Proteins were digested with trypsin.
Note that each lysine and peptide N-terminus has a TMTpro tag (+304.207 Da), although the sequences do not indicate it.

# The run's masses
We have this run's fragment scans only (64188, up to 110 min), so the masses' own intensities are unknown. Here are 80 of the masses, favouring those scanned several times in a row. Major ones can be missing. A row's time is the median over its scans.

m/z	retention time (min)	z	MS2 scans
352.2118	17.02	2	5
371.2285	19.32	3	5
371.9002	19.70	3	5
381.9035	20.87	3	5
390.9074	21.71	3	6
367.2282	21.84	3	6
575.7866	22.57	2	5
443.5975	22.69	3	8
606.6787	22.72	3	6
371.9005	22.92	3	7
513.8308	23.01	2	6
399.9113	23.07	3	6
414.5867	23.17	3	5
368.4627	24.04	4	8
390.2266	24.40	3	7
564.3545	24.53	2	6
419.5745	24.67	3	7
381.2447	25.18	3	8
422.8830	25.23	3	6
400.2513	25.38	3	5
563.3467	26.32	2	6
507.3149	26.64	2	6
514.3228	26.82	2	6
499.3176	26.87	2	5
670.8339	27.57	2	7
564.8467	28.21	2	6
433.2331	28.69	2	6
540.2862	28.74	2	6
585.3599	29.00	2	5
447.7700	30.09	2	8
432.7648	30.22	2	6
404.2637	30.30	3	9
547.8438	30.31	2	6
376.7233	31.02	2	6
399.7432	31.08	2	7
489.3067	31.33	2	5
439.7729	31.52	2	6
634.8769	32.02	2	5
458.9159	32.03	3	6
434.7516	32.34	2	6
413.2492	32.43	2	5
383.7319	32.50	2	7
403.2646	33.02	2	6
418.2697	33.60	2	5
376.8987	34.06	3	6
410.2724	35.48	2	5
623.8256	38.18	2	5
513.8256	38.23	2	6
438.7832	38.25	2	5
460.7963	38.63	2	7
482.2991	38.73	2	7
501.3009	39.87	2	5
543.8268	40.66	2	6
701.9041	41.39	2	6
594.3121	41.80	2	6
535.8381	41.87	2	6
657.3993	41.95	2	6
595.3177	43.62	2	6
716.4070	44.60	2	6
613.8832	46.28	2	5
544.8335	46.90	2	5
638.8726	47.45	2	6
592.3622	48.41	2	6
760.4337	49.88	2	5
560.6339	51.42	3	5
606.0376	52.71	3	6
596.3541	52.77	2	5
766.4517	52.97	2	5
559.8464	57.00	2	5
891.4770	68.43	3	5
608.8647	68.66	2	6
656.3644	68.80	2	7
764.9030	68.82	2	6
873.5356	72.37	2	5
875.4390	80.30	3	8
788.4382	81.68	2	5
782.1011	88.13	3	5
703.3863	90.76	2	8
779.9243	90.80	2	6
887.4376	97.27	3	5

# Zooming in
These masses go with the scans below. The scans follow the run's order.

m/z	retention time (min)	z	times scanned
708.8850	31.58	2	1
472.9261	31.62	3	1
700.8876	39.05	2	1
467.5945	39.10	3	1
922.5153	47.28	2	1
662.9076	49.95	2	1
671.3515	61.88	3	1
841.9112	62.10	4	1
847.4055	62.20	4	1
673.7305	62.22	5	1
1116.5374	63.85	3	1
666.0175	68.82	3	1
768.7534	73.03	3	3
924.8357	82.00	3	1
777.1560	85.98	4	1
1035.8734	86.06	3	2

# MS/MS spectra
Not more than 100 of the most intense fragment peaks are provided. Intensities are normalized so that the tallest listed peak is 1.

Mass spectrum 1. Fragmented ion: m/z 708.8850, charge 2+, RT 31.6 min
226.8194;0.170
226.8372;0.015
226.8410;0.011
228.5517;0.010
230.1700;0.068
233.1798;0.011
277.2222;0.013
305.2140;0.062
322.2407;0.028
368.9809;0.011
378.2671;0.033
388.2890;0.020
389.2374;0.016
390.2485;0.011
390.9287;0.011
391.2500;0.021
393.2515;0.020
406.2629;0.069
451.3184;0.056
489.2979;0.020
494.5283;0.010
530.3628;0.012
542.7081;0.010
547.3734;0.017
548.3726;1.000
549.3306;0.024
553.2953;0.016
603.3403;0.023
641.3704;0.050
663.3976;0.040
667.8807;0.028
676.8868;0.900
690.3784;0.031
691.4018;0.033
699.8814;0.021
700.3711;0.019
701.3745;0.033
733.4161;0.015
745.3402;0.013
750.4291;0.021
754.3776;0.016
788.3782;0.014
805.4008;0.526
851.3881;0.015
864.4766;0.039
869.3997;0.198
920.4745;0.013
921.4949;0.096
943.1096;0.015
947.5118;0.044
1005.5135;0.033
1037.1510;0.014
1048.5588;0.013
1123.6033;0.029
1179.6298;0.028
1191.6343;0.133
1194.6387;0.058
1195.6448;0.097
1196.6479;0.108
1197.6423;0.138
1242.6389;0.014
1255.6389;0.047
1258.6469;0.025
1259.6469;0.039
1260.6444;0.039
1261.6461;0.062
Interpretation: TM(+15.99)NSDPK, probability 0.99
Explained peaks:
451.3184: y1
548.3726: y2
663.3976: y3
750.4291: y4
864.4766: y5
406.2629: b1
553.2953: b2
754.3776: b4
869.3997: b5
530.3628: y2-18
733.4161: y4-17
947.5118: y6-64
489.2979: b2-64
603.3403: b3-64
690.3784: b4-64
805.4008: b5-64
851.3881: b5-18
378.2671: a1
676.8868: precursor-64^2
699.8814: precursor-18^2
700.3711: precursor-17^2
305.2140: tag ion

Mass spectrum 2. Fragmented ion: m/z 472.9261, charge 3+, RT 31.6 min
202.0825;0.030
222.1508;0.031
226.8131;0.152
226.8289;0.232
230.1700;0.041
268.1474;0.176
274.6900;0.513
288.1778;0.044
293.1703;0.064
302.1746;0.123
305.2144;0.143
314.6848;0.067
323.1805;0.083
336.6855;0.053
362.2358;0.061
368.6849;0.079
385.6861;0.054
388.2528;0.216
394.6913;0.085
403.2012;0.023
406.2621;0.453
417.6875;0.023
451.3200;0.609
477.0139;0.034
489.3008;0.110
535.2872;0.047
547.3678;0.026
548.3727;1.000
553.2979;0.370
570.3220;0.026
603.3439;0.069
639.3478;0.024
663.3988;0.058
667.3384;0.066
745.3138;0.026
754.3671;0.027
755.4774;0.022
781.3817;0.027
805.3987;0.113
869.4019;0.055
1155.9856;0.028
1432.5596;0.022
The same neutral mass as scan 1, in a different charge state and at about the same time. Shared peaks include that scan's b1, b2, b4, b5, y1, y2 and y3.
Interpretation: TM(+15.99)NSDPK, probability 0.99
Explained peaks:
451.3200: y1
548.3727: y2
274.6900: y2^2
663.3988: y3
406.2621: b1
553.2979: b2
667.3384: b3
754.3671: b4
869.4019: b5
489.3008: b2-64
535.2872: b2-18
603.3439: b3-64
805.3987: b5-64
639.3478: a3
202.0825: NS internal
305.2144: tag ion

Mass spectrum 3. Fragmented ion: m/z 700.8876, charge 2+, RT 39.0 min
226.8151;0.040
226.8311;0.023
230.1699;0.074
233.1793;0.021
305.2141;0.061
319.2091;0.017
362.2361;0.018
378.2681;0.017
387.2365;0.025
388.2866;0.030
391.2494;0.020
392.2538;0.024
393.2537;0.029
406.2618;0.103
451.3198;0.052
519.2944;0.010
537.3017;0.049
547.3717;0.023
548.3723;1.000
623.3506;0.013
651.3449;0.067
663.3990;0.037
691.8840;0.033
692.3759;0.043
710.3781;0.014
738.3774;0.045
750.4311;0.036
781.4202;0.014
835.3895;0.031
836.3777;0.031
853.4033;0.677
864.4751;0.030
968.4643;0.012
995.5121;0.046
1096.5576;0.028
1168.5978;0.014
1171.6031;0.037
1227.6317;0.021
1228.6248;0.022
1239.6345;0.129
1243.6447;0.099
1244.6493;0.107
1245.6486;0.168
Compared with scan 1, the neutral mass is about 15.99 Da lighter. Shared peaks include scan 1's b1, y1, y2, y3, y4 and y5. Moved by the same mass: scan 1's b2 to 537.3017, b4 to 738.3774, b5 to 853.4033.
Interpretation: TMNSDPK, probability 0.99
Explained peaks:
451.3198: y1
548.3723: y2
663.3990: y3
750.4311: y4
864.4751: y5
995.5121: y6
406.2618: b1
537.3017: b2
651.3449: b3
738.3774: b4
853.4033: b5
519.2944: b2-18
835.3895: b5-18
836.3777: b5-17
378.2681: a1
623.3506: a3
710.3781: a4
691.8840: precursor-18^2
692.3759: precursor-17^2
305.2141: tag ion

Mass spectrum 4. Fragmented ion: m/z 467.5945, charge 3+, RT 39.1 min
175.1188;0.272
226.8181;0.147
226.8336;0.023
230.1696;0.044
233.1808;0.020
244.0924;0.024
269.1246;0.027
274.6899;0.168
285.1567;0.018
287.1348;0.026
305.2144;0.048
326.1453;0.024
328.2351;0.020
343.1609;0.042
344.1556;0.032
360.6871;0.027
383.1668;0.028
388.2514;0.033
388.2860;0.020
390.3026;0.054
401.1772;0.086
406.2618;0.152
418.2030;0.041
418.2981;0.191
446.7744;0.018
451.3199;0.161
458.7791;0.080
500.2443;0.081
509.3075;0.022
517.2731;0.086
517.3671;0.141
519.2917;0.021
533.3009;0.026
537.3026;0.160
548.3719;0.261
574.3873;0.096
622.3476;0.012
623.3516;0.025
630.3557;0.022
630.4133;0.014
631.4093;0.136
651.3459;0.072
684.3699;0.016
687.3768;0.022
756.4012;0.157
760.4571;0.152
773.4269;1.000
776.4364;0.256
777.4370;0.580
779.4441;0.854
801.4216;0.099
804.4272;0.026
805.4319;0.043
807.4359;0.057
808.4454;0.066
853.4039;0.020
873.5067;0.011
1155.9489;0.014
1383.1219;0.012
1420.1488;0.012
Same neutral mass as scan 3, at another charge and at about the same time. Shared peaks include that scan's b1, b2, b3, b5, y1 and y2.
Interpretation: TMNSDPK, probability 0.95
Explained peaks:
451.3199: y1
548.3719: y2
274.6899: y2^2
406.2618: b1
537.3026: b2
651.3459: b3
853.4039: b5
519.2917: b2-18
509.3075: a2
623.3516: a3
305.2144: tag ion

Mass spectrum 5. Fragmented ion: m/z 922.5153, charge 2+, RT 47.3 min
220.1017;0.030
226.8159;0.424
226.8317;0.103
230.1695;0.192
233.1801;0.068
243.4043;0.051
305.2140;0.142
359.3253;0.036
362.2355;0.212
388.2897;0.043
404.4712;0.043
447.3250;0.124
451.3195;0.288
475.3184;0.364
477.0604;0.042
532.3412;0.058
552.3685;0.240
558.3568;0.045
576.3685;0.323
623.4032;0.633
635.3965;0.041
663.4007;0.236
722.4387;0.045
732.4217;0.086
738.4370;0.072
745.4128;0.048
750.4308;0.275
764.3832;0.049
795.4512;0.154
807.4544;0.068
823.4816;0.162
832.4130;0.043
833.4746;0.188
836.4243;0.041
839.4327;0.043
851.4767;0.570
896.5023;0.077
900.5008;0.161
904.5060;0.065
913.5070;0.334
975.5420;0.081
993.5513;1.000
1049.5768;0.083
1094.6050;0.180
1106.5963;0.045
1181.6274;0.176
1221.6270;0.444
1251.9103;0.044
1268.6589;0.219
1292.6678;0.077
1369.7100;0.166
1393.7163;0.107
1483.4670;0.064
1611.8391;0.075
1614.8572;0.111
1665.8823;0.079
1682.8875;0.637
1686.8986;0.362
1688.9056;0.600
Interpretation: GLTSSTPTGDATK, probability 0.99
Explained peaks:
451.3195: y1
552.3685: y2
623.4032: y3
738.4370: y4
795.4512: y5
896.5023: y6
993.5513: y7
1094.6050: y8
1181.6274: y9
1268.6589: y10
1369.7100: y11
362.2355: b1
475.3184: b2
576.3685: b3
663.4007: b4
750.4308: b5
851.4767: b6
1049.5768: b8
1106.5963: b9
1221.6270: b10
1292.6678: b11
1393.7163: b12
975.5420: y7-18
558.3568: b3-18
732.4217: b5-18
833.4746: b6-18
447.3250: a2
722.4387: a5
823.4816: a6
913.5070: precursor-18^2
305.2140: tag ion

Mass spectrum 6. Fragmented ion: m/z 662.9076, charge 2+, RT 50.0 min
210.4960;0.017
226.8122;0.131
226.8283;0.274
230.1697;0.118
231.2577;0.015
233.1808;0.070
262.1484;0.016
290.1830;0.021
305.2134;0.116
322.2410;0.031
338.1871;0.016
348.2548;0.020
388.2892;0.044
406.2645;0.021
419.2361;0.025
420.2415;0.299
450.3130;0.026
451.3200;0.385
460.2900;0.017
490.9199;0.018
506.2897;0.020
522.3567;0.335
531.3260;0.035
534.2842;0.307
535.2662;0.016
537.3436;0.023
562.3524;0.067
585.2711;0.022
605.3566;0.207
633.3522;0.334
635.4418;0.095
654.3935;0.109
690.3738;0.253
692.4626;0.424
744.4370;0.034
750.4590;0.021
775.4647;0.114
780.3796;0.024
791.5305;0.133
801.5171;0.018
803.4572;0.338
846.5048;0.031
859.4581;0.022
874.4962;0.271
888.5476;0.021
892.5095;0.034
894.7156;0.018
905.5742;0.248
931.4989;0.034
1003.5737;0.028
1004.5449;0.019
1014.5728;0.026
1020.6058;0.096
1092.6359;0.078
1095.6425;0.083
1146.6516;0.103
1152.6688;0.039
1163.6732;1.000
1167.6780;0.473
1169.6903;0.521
Interpretation: DNVGLAK, probability 0.99
Explained peaks:
451.3200: y1
522.3567: y2
635.4418: y3
692.4626: y4
791.5305: y5
905.5742: y6
420.2415: b1
534.2842: b2
633.3522: b3
690.3738: b4
803.4572: b5
874.4962: b6
888.5476: y6-17
506.2897: a2
605.3566: a3
775.4647: a5
846.5048: a6
654.3935: precursor-17^2
305.2134: tag ion

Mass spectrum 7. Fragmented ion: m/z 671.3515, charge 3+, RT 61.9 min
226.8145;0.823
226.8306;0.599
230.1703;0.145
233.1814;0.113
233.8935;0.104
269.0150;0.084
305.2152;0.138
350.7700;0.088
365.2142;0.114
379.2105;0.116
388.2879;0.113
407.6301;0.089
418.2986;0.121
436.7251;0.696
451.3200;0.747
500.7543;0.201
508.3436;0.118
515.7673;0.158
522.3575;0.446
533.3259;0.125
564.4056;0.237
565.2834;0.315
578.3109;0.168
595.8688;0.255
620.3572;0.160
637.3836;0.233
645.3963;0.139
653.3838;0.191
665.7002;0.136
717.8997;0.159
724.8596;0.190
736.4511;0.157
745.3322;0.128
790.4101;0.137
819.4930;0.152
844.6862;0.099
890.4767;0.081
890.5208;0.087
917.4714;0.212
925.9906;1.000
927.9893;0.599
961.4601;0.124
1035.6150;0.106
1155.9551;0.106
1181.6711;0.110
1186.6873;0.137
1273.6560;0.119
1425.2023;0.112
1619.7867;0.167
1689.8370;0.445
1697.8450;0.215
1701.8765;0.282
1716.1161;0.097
Interpretation: LDSHDWAM(+15.99)VDAK, probability 0.99
Explained peaks:
451.3200: y1
522.3575: y2
637.3836: y3
736.4511: y4
418.2986: b1
533.3259: b2
620.3572: b3
379.2105: b4^2
436.7251: b5^2
565.2834: b7^2
819.4930: y5-64
890.5208: y6-64
305.2152: tag ion

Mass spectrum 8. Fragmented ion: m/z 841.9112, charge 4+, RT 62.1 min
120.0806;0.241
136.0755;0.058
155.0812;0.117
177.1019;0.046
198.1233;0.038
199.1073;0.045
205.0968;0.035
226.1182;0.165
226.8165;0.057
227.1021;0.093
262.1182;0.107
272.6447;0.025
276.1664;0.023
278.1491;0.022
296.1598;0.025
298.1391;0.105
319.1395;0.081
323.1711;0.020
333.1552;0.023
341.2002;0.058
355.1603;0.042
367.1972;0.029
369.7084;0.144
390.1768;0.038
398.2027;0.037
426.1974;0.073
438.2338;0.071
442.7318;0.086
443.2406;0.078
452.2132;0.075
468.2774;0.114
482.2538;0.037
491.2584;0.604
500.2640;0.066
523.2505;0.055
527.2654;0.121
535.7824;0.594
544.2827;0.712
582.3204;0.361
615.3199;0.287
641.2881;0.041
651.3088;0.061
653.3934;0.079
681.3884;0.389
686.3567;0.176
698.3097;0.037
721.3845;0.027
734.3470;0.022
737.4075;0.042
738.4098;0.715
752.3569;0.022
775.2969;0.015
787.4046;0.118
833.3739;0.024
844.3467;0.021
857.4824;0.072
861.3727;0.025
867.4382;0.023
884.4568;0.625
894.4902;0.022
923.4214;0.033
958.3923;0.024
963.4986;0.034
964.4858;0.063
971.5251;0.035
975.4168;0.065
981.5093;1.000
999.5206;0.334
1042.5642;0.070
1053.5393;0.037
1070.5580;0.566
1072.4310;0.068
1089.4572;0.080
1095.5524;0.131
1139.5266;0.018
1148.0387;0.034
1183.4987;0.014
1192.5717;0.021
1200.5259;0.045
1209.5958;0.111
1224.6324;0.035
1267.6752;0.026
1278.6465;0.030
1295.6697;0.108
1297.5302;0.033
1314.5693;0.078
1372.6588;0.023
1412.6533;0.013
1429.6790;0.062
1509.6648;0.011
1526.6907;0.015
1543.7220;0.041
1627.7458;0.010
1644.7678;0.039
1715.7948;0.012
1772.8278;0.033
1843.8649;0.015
Interpretation: YNVGFNAPGAPEAGATNGYNNPPTAAPGNTR, probability 0.99
Explained peaks:
276.1664: y2
544.2827: y5
272.6447: y5^2
615.3199: y6
686.3567: y7
787.4046: y8
884.4568: y9
442.7318: y9^2
981.5093: y10
491.2584: y10^2
1095.5524: y11
1209.5958: y12
1372.6588: y13
1429.6790: y14
1543.7220: y15
1644.7678: y16
1715.7948: y17
1772.8278: y18
1843.8649: y19
1148.0387: y24^2
468.2774: b1
582.3204: b2
681.3884: b3
738.4098: b4
999.5206: b6
1070.5580: b7
1224.6324: b9
1295.6697: b10
867.4382: y9-17
963.4986: y10-18
964.4858: y10-17
482.2538: y10-18^2
1192.5717: y12-17
1412.6533: y14-17
1526.6907: y15-17
1627.7458: y16-17
1139.5266: y24-17^2
721.3845: b4-17
1053.5393: b7-17
1278.6465: b10-17
653.3934: a3
971.5251: a6
1042.5642: a7
1267.6752: a10
155.0812: PG internal
177.1019: GF-28 internal
199.1073: PT internal
205.0968: GF internal
226.1182: APG internal
227.1021: PE internal
262.1182: FN internal
278.1491: PPT-18 internal
296.1598: PPT internal
298.1391: APE internal
319.1395: GFN internal
323.1711: PGAP internal
333.1552: FNA internal
355.1603: GAPE internal
367.1972: PPTA internal
390.1768: GFNA internal
426.1974: PEAGA internal
438.2338: PPTAA internal
452.2132: PGAPE internal
523.2505: PGAPEA internal
120.0806: imm F
136.0755: imm Y

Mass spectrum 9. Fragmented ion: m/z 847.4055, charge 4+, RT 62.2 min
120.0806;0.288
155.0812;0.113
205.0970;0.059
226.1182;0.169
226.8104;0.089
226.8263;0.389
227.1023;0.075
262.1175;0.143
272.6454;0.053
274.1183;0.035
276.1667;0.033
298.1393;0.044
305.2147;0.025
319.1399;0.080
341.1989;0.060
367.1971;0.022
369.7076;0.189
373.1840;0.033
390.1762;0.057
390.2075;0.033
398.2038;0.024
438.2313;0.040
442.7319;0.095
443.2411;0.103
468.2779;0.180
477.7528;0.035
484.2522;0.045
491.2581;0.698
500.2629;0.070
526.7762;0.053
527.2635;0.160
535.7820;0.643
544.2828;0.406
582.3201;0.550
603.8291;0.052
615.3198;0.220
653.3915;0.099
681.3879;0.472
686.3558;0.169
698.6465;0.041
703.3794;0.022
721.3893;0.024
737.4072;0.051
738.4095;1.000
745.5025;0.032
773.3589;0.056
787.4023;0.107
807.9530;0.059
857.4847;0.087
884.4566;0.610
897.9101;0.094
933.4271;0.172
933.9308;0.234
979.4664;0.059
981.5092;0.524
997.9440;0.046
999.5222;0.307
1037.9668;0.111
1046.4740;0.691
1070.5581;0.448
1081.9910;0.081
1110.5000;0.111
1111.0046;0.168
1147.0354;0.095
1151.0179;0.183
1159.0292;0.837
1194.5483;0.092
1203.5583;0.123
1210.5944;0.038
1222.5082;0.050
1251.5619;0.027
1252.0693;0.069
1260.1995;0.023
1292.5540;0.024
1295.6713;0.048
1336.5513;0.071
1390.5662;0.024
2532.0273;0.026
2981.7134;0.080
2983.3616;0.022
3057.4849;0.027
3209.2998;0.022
Interpretation: no confident match

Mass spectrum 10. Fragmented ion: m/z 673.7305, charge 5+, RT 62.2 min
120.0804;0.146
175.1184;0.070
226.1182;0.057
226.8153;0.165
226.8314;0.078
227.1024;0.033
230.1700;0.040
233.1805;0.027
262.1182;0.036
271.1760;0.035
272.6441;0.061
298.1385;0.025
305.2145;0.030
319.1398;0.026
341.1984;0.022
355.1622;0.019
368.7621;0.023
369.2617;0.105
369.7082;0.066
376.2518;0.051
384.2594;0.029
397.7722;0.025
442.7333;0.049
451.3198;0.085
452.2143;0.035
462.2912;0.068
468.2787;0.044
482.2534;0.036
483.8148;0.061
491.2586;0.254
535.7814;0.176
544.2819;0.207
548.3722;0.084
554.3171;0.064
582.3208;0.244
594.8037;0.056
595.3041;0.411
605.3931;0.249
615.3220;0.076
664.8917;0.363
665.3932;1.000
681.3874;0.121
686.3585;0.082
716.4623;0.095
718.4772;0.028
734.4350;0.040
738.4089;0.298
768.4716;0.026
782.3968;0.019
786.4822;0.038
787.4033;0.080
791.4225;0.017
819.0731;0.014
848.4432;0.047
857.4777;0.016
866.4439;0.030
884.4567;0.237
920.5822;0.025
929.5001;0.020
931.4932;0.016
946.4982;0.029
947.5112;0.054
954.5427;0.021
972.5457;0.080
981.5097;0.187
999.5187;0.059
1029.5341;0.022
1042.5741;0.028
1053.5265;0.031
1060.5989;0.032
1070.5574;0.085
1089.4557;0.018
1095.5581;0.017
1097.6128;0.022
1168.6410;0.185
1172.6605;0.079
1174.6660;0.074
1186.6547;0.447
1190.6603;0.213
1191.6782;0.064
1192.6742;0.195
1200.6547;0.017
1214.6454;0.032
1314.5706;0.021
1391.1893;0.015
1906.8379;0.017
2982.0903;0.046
Same neutral mass as scan 8, in a different charge state and at about the same time. The peaks in common include scan 8's y6, y7, y8, y9, y9^2, y10, y10^2 and y11.
Interpretation: YNVGFNAPGAPEAGATNGYNNPPTAAPGNTR, probability 0.90
Explained peaks:
175.1184: y1
544.2819: y5
272.6441: y5^2
615.3220: y6
686.3585: y7
787.4033: y8
884.4567: y9
442.7333: y9^2
981.5097: y10
491.2586: y10^2
1095.5581: y11
468.2787: b1
582.3208: b2
681.3874: b3
738.4089: b4
999.5187: b6
1070.5574: b7
866.4439: y9-18
482.2534: y10-18^2
1053.5265: b7-17
226.1182: APG internal
298.1385: APE internal
319.1398: GFN internal
355.1622: GAPE internal
452.2143: PGAPE internal
120.0804: imm F
305.2145: tag ion

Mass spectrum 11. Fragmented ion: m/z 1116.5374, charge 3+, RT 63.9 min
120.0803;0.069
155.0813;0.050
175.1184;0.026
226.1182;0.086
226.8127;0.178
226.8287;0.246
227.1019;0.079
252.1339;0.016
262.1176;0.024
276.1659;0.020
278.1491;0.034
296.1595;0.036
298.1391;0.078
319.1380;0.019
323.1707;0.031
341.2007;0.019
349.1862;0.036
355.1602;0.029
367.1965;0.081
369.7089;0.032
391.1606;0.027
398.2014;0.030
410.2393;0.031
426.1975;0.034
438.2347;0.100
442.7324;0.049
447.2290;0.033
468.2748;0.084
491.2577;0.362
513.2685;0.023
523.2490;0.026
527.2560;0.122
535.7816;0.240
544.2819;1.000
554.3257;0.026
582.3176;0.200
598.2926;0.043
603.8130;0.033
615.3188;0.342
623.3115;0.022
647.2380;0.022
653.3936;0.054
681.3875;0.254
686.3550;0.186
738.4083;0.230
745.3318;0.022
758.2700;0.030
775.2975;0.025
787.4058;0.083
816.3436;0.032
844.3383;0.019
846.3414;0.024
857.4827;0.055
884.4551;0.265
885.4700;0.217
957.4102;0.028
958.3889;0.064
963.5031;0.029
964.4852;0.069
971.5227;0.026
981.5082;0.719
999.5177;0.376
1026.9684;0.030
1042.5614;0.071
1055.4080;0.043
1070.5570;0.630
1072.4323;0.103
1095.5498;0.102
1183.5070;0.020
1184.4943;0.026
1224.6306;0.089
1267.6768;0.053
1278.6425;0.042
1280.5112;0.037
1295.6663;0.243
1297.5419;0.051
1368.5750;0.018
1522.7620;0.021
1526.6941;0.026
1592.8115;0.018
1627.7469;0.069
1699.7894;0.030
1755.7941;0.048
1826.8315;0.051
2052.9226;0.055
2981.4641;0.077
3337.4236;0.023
Interpretation: YNVGFNAPGAPEAGATN(-17.03)GYNNPPTAAPGNTR, probability 0.40 or YNVGFNAPGAPEAGATNGYN(-17.03)NPPTAAPGNTR, probability 0.35 or something else, probability 0.25
Explained peaks under the best match:
175.1184: y1
276.1659: y2
447.2290: y4
544.2819: y5
615.3188: y6
686.3550: y7
787.4058: y8
884.4551: y9
442.7324: y9^2
981.5082: y10
491.2577: y10^2
1095.5498: y11
1526.6941: y15
1627.7469: y16
1755.7941: y18
1826.8315: y19
2052.9226: y21
1026.9684: y21^2
468.2748: b1
582.3176: b2
681.3875: b3
738.4083: b4
885.4700: b5
999.5177: b6
1070.5570: b7
1224.6306: b9
1295.6663: b10
1592.8115: b13
527.2560: y5-17
598.2926: y6-17
963.5031: y10-18
964.4852: y10-17
1278.6425: b10-17
554.3257: a2
653.3936: a3
857.4827: a5
971.5227: a6
1042.5614: a7
1267.6768: a10
155.0813: PG internal
226.1182: APG internal
227.1019: PE internal
262.1176: FN internal
278.1491: PPT-18 internal
296.1595: PPT internal
298.1391: APE internal
319.1380: GFN internal
323.1707: PGAP internal
355.1602: GAPE internal
367.1965: PPTA internal
426.1975: PEAGA internal
438.2347: PPTAA internal
523.2490: PGAPEA internal
120.0803: imm F

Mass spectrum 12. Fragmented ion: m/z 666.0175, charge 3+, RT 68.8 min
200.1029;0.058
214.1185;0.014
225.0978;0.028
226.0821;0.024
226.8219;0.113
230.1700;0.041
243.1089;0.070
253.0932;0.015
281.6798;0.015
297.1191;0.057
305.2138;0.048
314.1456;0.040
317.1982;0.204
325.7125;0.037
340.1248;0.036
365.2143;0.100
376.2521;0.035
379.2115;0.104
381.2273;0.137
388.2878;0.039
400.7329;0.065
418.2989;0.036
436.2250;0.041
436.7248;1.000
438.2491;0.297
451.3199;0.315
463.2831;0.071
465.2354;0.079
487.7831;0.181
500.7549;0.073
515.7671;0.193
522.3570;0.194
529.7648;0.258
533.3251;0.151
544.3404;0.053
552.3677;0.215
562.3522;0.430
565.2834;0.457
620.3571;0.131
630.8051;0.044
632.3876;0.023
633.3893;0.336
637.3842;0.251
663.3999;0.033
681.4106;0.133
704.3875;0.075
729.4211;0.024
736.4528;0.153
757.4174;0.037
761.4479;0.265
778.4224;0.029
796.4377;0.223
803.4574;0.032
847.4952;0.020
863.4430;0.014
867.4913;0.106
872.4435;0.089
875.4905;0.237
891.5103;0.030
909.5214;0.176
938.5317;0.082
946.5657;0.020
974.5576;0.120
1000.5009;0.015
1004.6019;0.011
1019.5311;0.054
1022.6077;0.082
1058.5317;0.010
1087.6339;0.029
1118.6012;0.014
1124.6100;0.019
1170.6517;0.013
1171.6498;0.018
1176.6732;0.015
Against scan 7, this peptide measures about 16.00 Da lighter. The peaks in common include scan 7's b3, b4^2, b5^2, b7^2, y1, y2, y3 and y4.
Interpretation: LDSHDWAMVDAK, probability 0.99
Explained peaks:
451.3199: y1
522.3570: y2
637.3842: y3
736.4528: y4
867.4913: y5
938.5317: y6
1124.6100: y7
418.2989: b1
533.3251: b2
620.3571: b3
757.4174: b4
379.2115: b4^2
872.4435: b5
436.7248: b5^2
1058.5317: b6
529.7648: b6^2
565.2834: b7^2
630.8051: b8^2
729.4211: a4
225.0978: SH internal
253.0932: HD internal
340.1248: DSH internal
305.2138: tag ion

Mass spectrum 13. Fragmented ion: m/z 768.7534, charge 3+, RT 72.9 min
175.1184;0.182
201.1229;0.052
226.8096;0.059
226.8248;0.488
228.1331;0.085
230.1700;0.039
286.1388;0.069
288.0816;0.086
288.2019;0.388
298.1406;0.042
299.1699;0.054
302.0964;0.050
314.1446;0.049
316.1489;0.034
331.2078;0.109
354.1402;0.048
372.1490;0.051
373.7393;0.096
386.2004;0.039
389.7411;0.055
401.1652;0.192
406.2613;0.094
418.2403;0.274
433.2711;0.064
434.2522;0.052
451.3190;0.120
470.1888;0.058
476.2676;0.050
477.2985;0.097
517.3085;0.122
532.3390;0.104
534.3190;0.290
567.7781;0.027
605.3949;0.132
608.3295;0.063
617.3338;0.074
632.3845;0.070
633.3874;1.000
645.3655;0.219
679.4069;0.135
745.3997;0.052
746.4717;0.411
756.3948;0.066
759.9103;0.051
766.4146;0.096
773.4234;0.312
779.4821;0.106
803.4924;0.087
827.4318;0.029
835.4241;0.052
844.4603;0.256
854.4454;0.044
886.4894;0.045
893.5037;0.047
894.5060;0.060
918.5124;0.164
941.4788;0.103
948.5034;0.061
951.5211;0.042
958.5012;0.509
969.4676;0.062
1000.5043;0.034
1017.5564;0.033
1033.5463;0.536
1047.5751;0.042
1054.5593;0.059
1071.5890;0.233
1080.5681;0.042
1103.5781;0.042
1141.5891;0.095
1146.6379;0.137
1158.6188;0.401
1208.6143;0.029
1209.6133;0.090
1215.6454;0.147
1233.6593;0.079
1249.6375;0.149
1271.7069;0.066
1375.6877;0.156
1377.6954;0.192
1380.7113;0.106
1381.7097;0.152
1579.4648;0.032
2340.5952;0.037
Interpretation: TAGVLGDDLSLNAQQVSGVR, probability 0.99
Explained peaks:
175.1184: y1
331.2078: y3
418.2403: y4
517.3085: y5
645.3655: y6
773.4234: y7
844.4603: y8
958.5012: y9
1071.5890: y10
1158.6188: y11
1271.7069: y12
406.2613: b1
477.2985: b2
534.3190: b3
633.3874: b4
746.4717: b5
803.4924: b6
918.5124: b7
1033.5463: b8
1146.6379: b9
1233.6593: b10
756.3948: y7-17
827.4318: y8-17
941.4788: y9-17
1054.5593: y10-17
1141.5891: y11-17
1215.6454: b10-18
605.3949: a4
201.1229: LS internal
228.1331: LN internal
286.1388: LGD internal
288.0816: GDD internal
298.1406: DLS-18 internal
299.1699: LNA internal
314.1446: NAQ internal
316.1489: DLS internal
386.2004: SLNA internal
401.1652: LGDD internal
Probable second peptide in the scan: EQSWLVSDLR, 2+, precursor 768.92. Ions: y2 288.2019, b4 835.4241, b5 948.5034, b6 1047.5751, y9 1103.5781, b8 1249.6375

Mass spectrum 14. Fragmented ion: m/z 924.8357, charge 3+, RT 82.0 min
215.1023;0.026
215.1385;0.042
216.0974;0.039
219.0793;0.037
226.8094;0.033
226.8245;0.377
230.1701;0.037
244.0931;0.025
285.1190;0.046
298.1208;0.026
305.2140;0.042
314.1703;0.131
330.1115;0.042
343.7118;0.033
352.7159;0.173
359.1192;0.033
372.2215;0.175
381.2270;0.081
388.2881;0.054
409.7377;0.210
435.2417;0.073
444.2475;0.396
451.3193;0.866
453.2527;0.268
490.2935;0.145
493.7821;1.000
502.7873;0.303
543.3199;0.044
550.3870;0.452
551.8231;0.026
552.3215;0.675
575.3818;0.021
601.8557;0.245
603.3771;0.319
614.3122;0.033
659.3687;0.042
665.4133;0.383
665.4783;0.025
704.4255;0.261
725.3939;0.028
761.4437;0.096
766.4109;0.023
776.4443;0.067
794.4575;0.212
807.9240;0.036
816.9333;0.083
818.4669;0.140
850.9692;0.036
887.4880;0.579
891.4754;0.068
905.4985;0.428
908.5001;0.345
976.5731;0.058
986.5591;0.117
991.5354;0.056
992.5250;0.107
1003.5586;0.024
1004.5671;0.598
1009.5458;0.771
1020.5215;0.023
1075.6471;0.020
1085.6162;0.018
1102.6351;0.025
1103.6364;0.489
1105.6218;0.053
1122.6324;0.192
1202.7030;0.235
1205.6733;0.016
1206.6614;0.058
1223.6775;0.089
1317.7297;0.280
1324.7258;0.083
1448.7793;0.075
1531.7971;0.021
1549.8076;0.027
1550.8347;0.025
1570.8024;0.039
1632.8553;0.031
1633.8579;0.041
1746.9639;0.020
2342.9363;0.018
Interpretation: GQLTGGSVVVDMTTITNEDVK, probability 0.99
Explained peaks:
451.3193: y1
550.3870: y2
665.4133: y3
794.4575: y4
908.5001: y5
1009.5458: y6
1122.6324: y7
1223.6775: y8
1324.7258: y9
1570.8024: y11
490.2935: b2
603.3771: b3
704.4255: b4
761.4437: b5
818.4669: b6
905.4985: b7
1004.5671: b8
1103.6364: b9
1202.7030: b10
1317.7297: b11
1448.7793: b12
1549.8076: b13
776.4443: y4-18
891.4754: y5-17
991.5354: y6-18
992.5250: y6-17
1205.6733: y8-18
1206.6614: y8-17
887.4880: b7-18
986.5591: b8-18
1085.6162: b9-18
1531.7971: b13-18
1632.8553: b14-18
575.3818: a3
976.5731: a8
1075.6471: a9
215.1023: VD internal
215.1385: LT internal
216.0974: TN internal
244.0931: NE internal
314.1703: VVD internal
359.1192: NED internal
305.2140: tag ion
1633.8579: b14-18+i

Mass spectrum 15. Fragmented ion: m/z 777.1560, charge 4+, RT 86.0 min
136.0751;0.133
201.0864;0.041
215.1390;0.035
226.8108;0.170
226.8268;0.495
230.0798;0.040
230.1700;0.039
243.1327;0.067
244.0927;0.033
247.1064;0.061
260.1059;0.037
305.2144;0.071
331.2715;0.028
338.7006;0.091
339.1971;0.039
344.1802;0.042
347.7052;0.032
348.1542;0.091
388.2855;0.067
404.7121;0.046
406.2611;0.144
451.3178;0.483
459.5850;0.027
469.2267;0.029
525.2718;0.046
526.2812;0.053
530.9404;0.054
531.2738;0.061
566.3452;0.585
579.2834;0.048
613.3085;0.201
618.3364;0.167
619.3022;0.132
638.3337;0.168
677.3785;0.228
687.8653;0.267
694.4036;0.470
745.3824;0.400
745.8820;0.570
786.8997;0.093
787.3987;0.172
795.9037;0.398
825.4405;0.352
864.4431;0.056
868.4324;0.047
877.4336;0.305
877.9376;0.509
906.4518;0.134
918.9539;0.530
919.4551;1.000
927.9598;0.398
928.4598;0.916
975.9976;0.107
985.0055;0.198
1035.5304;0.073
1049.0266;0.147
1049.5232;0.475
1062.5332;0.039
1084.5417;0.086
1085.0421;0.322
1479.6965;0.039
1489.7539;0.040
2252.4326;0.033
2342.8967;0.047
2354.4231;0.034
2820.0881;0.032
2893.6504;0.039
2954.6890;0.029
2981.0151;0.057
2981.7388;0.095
Interpretation: TPDERFPGAVDTYTIEALMQDK, probability 0.99
Explained peaks:
451.3178: y1
566.3452: y2
694.4036: y3
347.7052: y3^2
825.4405: y4
868.4324: y20^3
406.2611: b1
618.3364: b3
638.3337: b9^2
687.8653: b10^2
1489.7539: b11
745.3824: b11^2
795.9037: b12^2
877.4336: b13^2
927.9598: b14^2
1049.0266: b16^2
1084.5417: b17^2
677.3785: y3-17
338.7006: y3-18^2
404.7121: y4-17^2
786.8997: b12-18^2
787.3987: b12-17^2
918.9539: b14-18^2
919.4551: b14-17^2
201.0864: EA internal
215.1390: TI internal
243.1327: IE internal
244.0927: QD internal
260.1059: MQ internal
344.1802: TIE internal
136.0751: imm Y
305.2144: tag ion
745.8820: b11^2+i
877.9376: b13^2+i

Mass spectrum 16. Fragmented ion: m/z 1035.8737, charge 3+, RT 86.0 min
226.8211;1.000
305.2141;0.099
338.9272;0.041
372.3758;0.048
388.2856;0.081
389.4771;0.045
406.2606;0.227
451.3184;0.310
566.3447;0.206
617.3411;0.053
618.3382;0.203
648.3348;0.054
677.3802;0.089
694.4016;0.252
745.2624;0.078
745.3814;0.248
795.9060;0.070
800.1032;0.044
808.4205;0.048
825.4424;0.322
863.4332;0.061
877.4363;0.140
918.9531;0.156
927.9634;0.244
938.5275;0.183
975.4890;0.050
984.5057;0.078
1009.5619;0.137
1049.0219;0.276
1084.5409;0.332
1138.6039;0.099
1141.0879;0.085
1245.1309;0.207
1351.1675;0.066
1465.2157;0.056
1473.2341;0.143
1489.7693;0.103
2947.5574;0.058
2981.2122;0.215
The same neutral mass as scan 15, in a different charge state and at about the same time. Shared peaks include that scan's b13^2, b14^2, b16^2, b17^2, y1, y2, y3 and y4.
Interpretation: TPDERFPGAVDTYTIEALMQDK, probability 0.99
Explained peaks:
451.3184: y1
566.3447: y2
694.4016: y3
825.4424: y4
938.5275: y5
1009.5619: y6
1138.6039: y7
406.2606: b1
618.3382: b3
745.3814: b11^2
795.9060: b12^2
877.4363: b13^2
927.9634: b14^2
984.5057: b15^2
1049.0219: b16^2
1084.5409: b17^2
1141.0879: b18^2
677.3802: y3-17
808.4205: y4-17
617.3411: y8-18^2
918.9531: b14-18^2
975.4890: b15-18^2
305.2141: tag ion

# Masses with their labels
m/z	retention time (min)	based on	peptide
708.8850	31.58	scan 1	TM(+15.99)NSDPK
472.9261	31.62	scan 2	TM(+15.99)NSDPK
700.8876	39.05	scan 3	TMNSDPK
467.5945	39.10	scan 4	TMNSDPK
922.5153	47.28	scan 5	GLTSSTPTGDATK
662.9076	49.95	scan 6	DNVGLAK
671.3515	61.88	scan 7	LDSHDWAM(+15.99)VDAK
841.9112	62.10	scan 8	YNVGFNAPGAPEAGATNGYNNPPTAAPGNTR
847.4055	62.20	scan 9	unlabelled
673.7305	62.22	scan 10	YNVGFNAPGAPEAGATNGYNNPPTAAPGNTR
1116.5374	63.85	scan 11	YNVGFNAPGAPEAGATN(-17.03)GYNNPPTAAPGNTR (only a guess)
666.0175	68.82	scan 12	LDSHDWAMVDAK
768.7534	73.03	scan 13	TAGVLGDDLSLNAQQVSGVR
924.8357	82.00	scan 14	GQLTGGSVVVDMTTITNEDVK
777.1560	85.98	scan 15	TPDERFPGAVDTYTIEALMQDK
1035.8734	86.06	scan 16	TPDERFPGAVDTYTIEALMQDK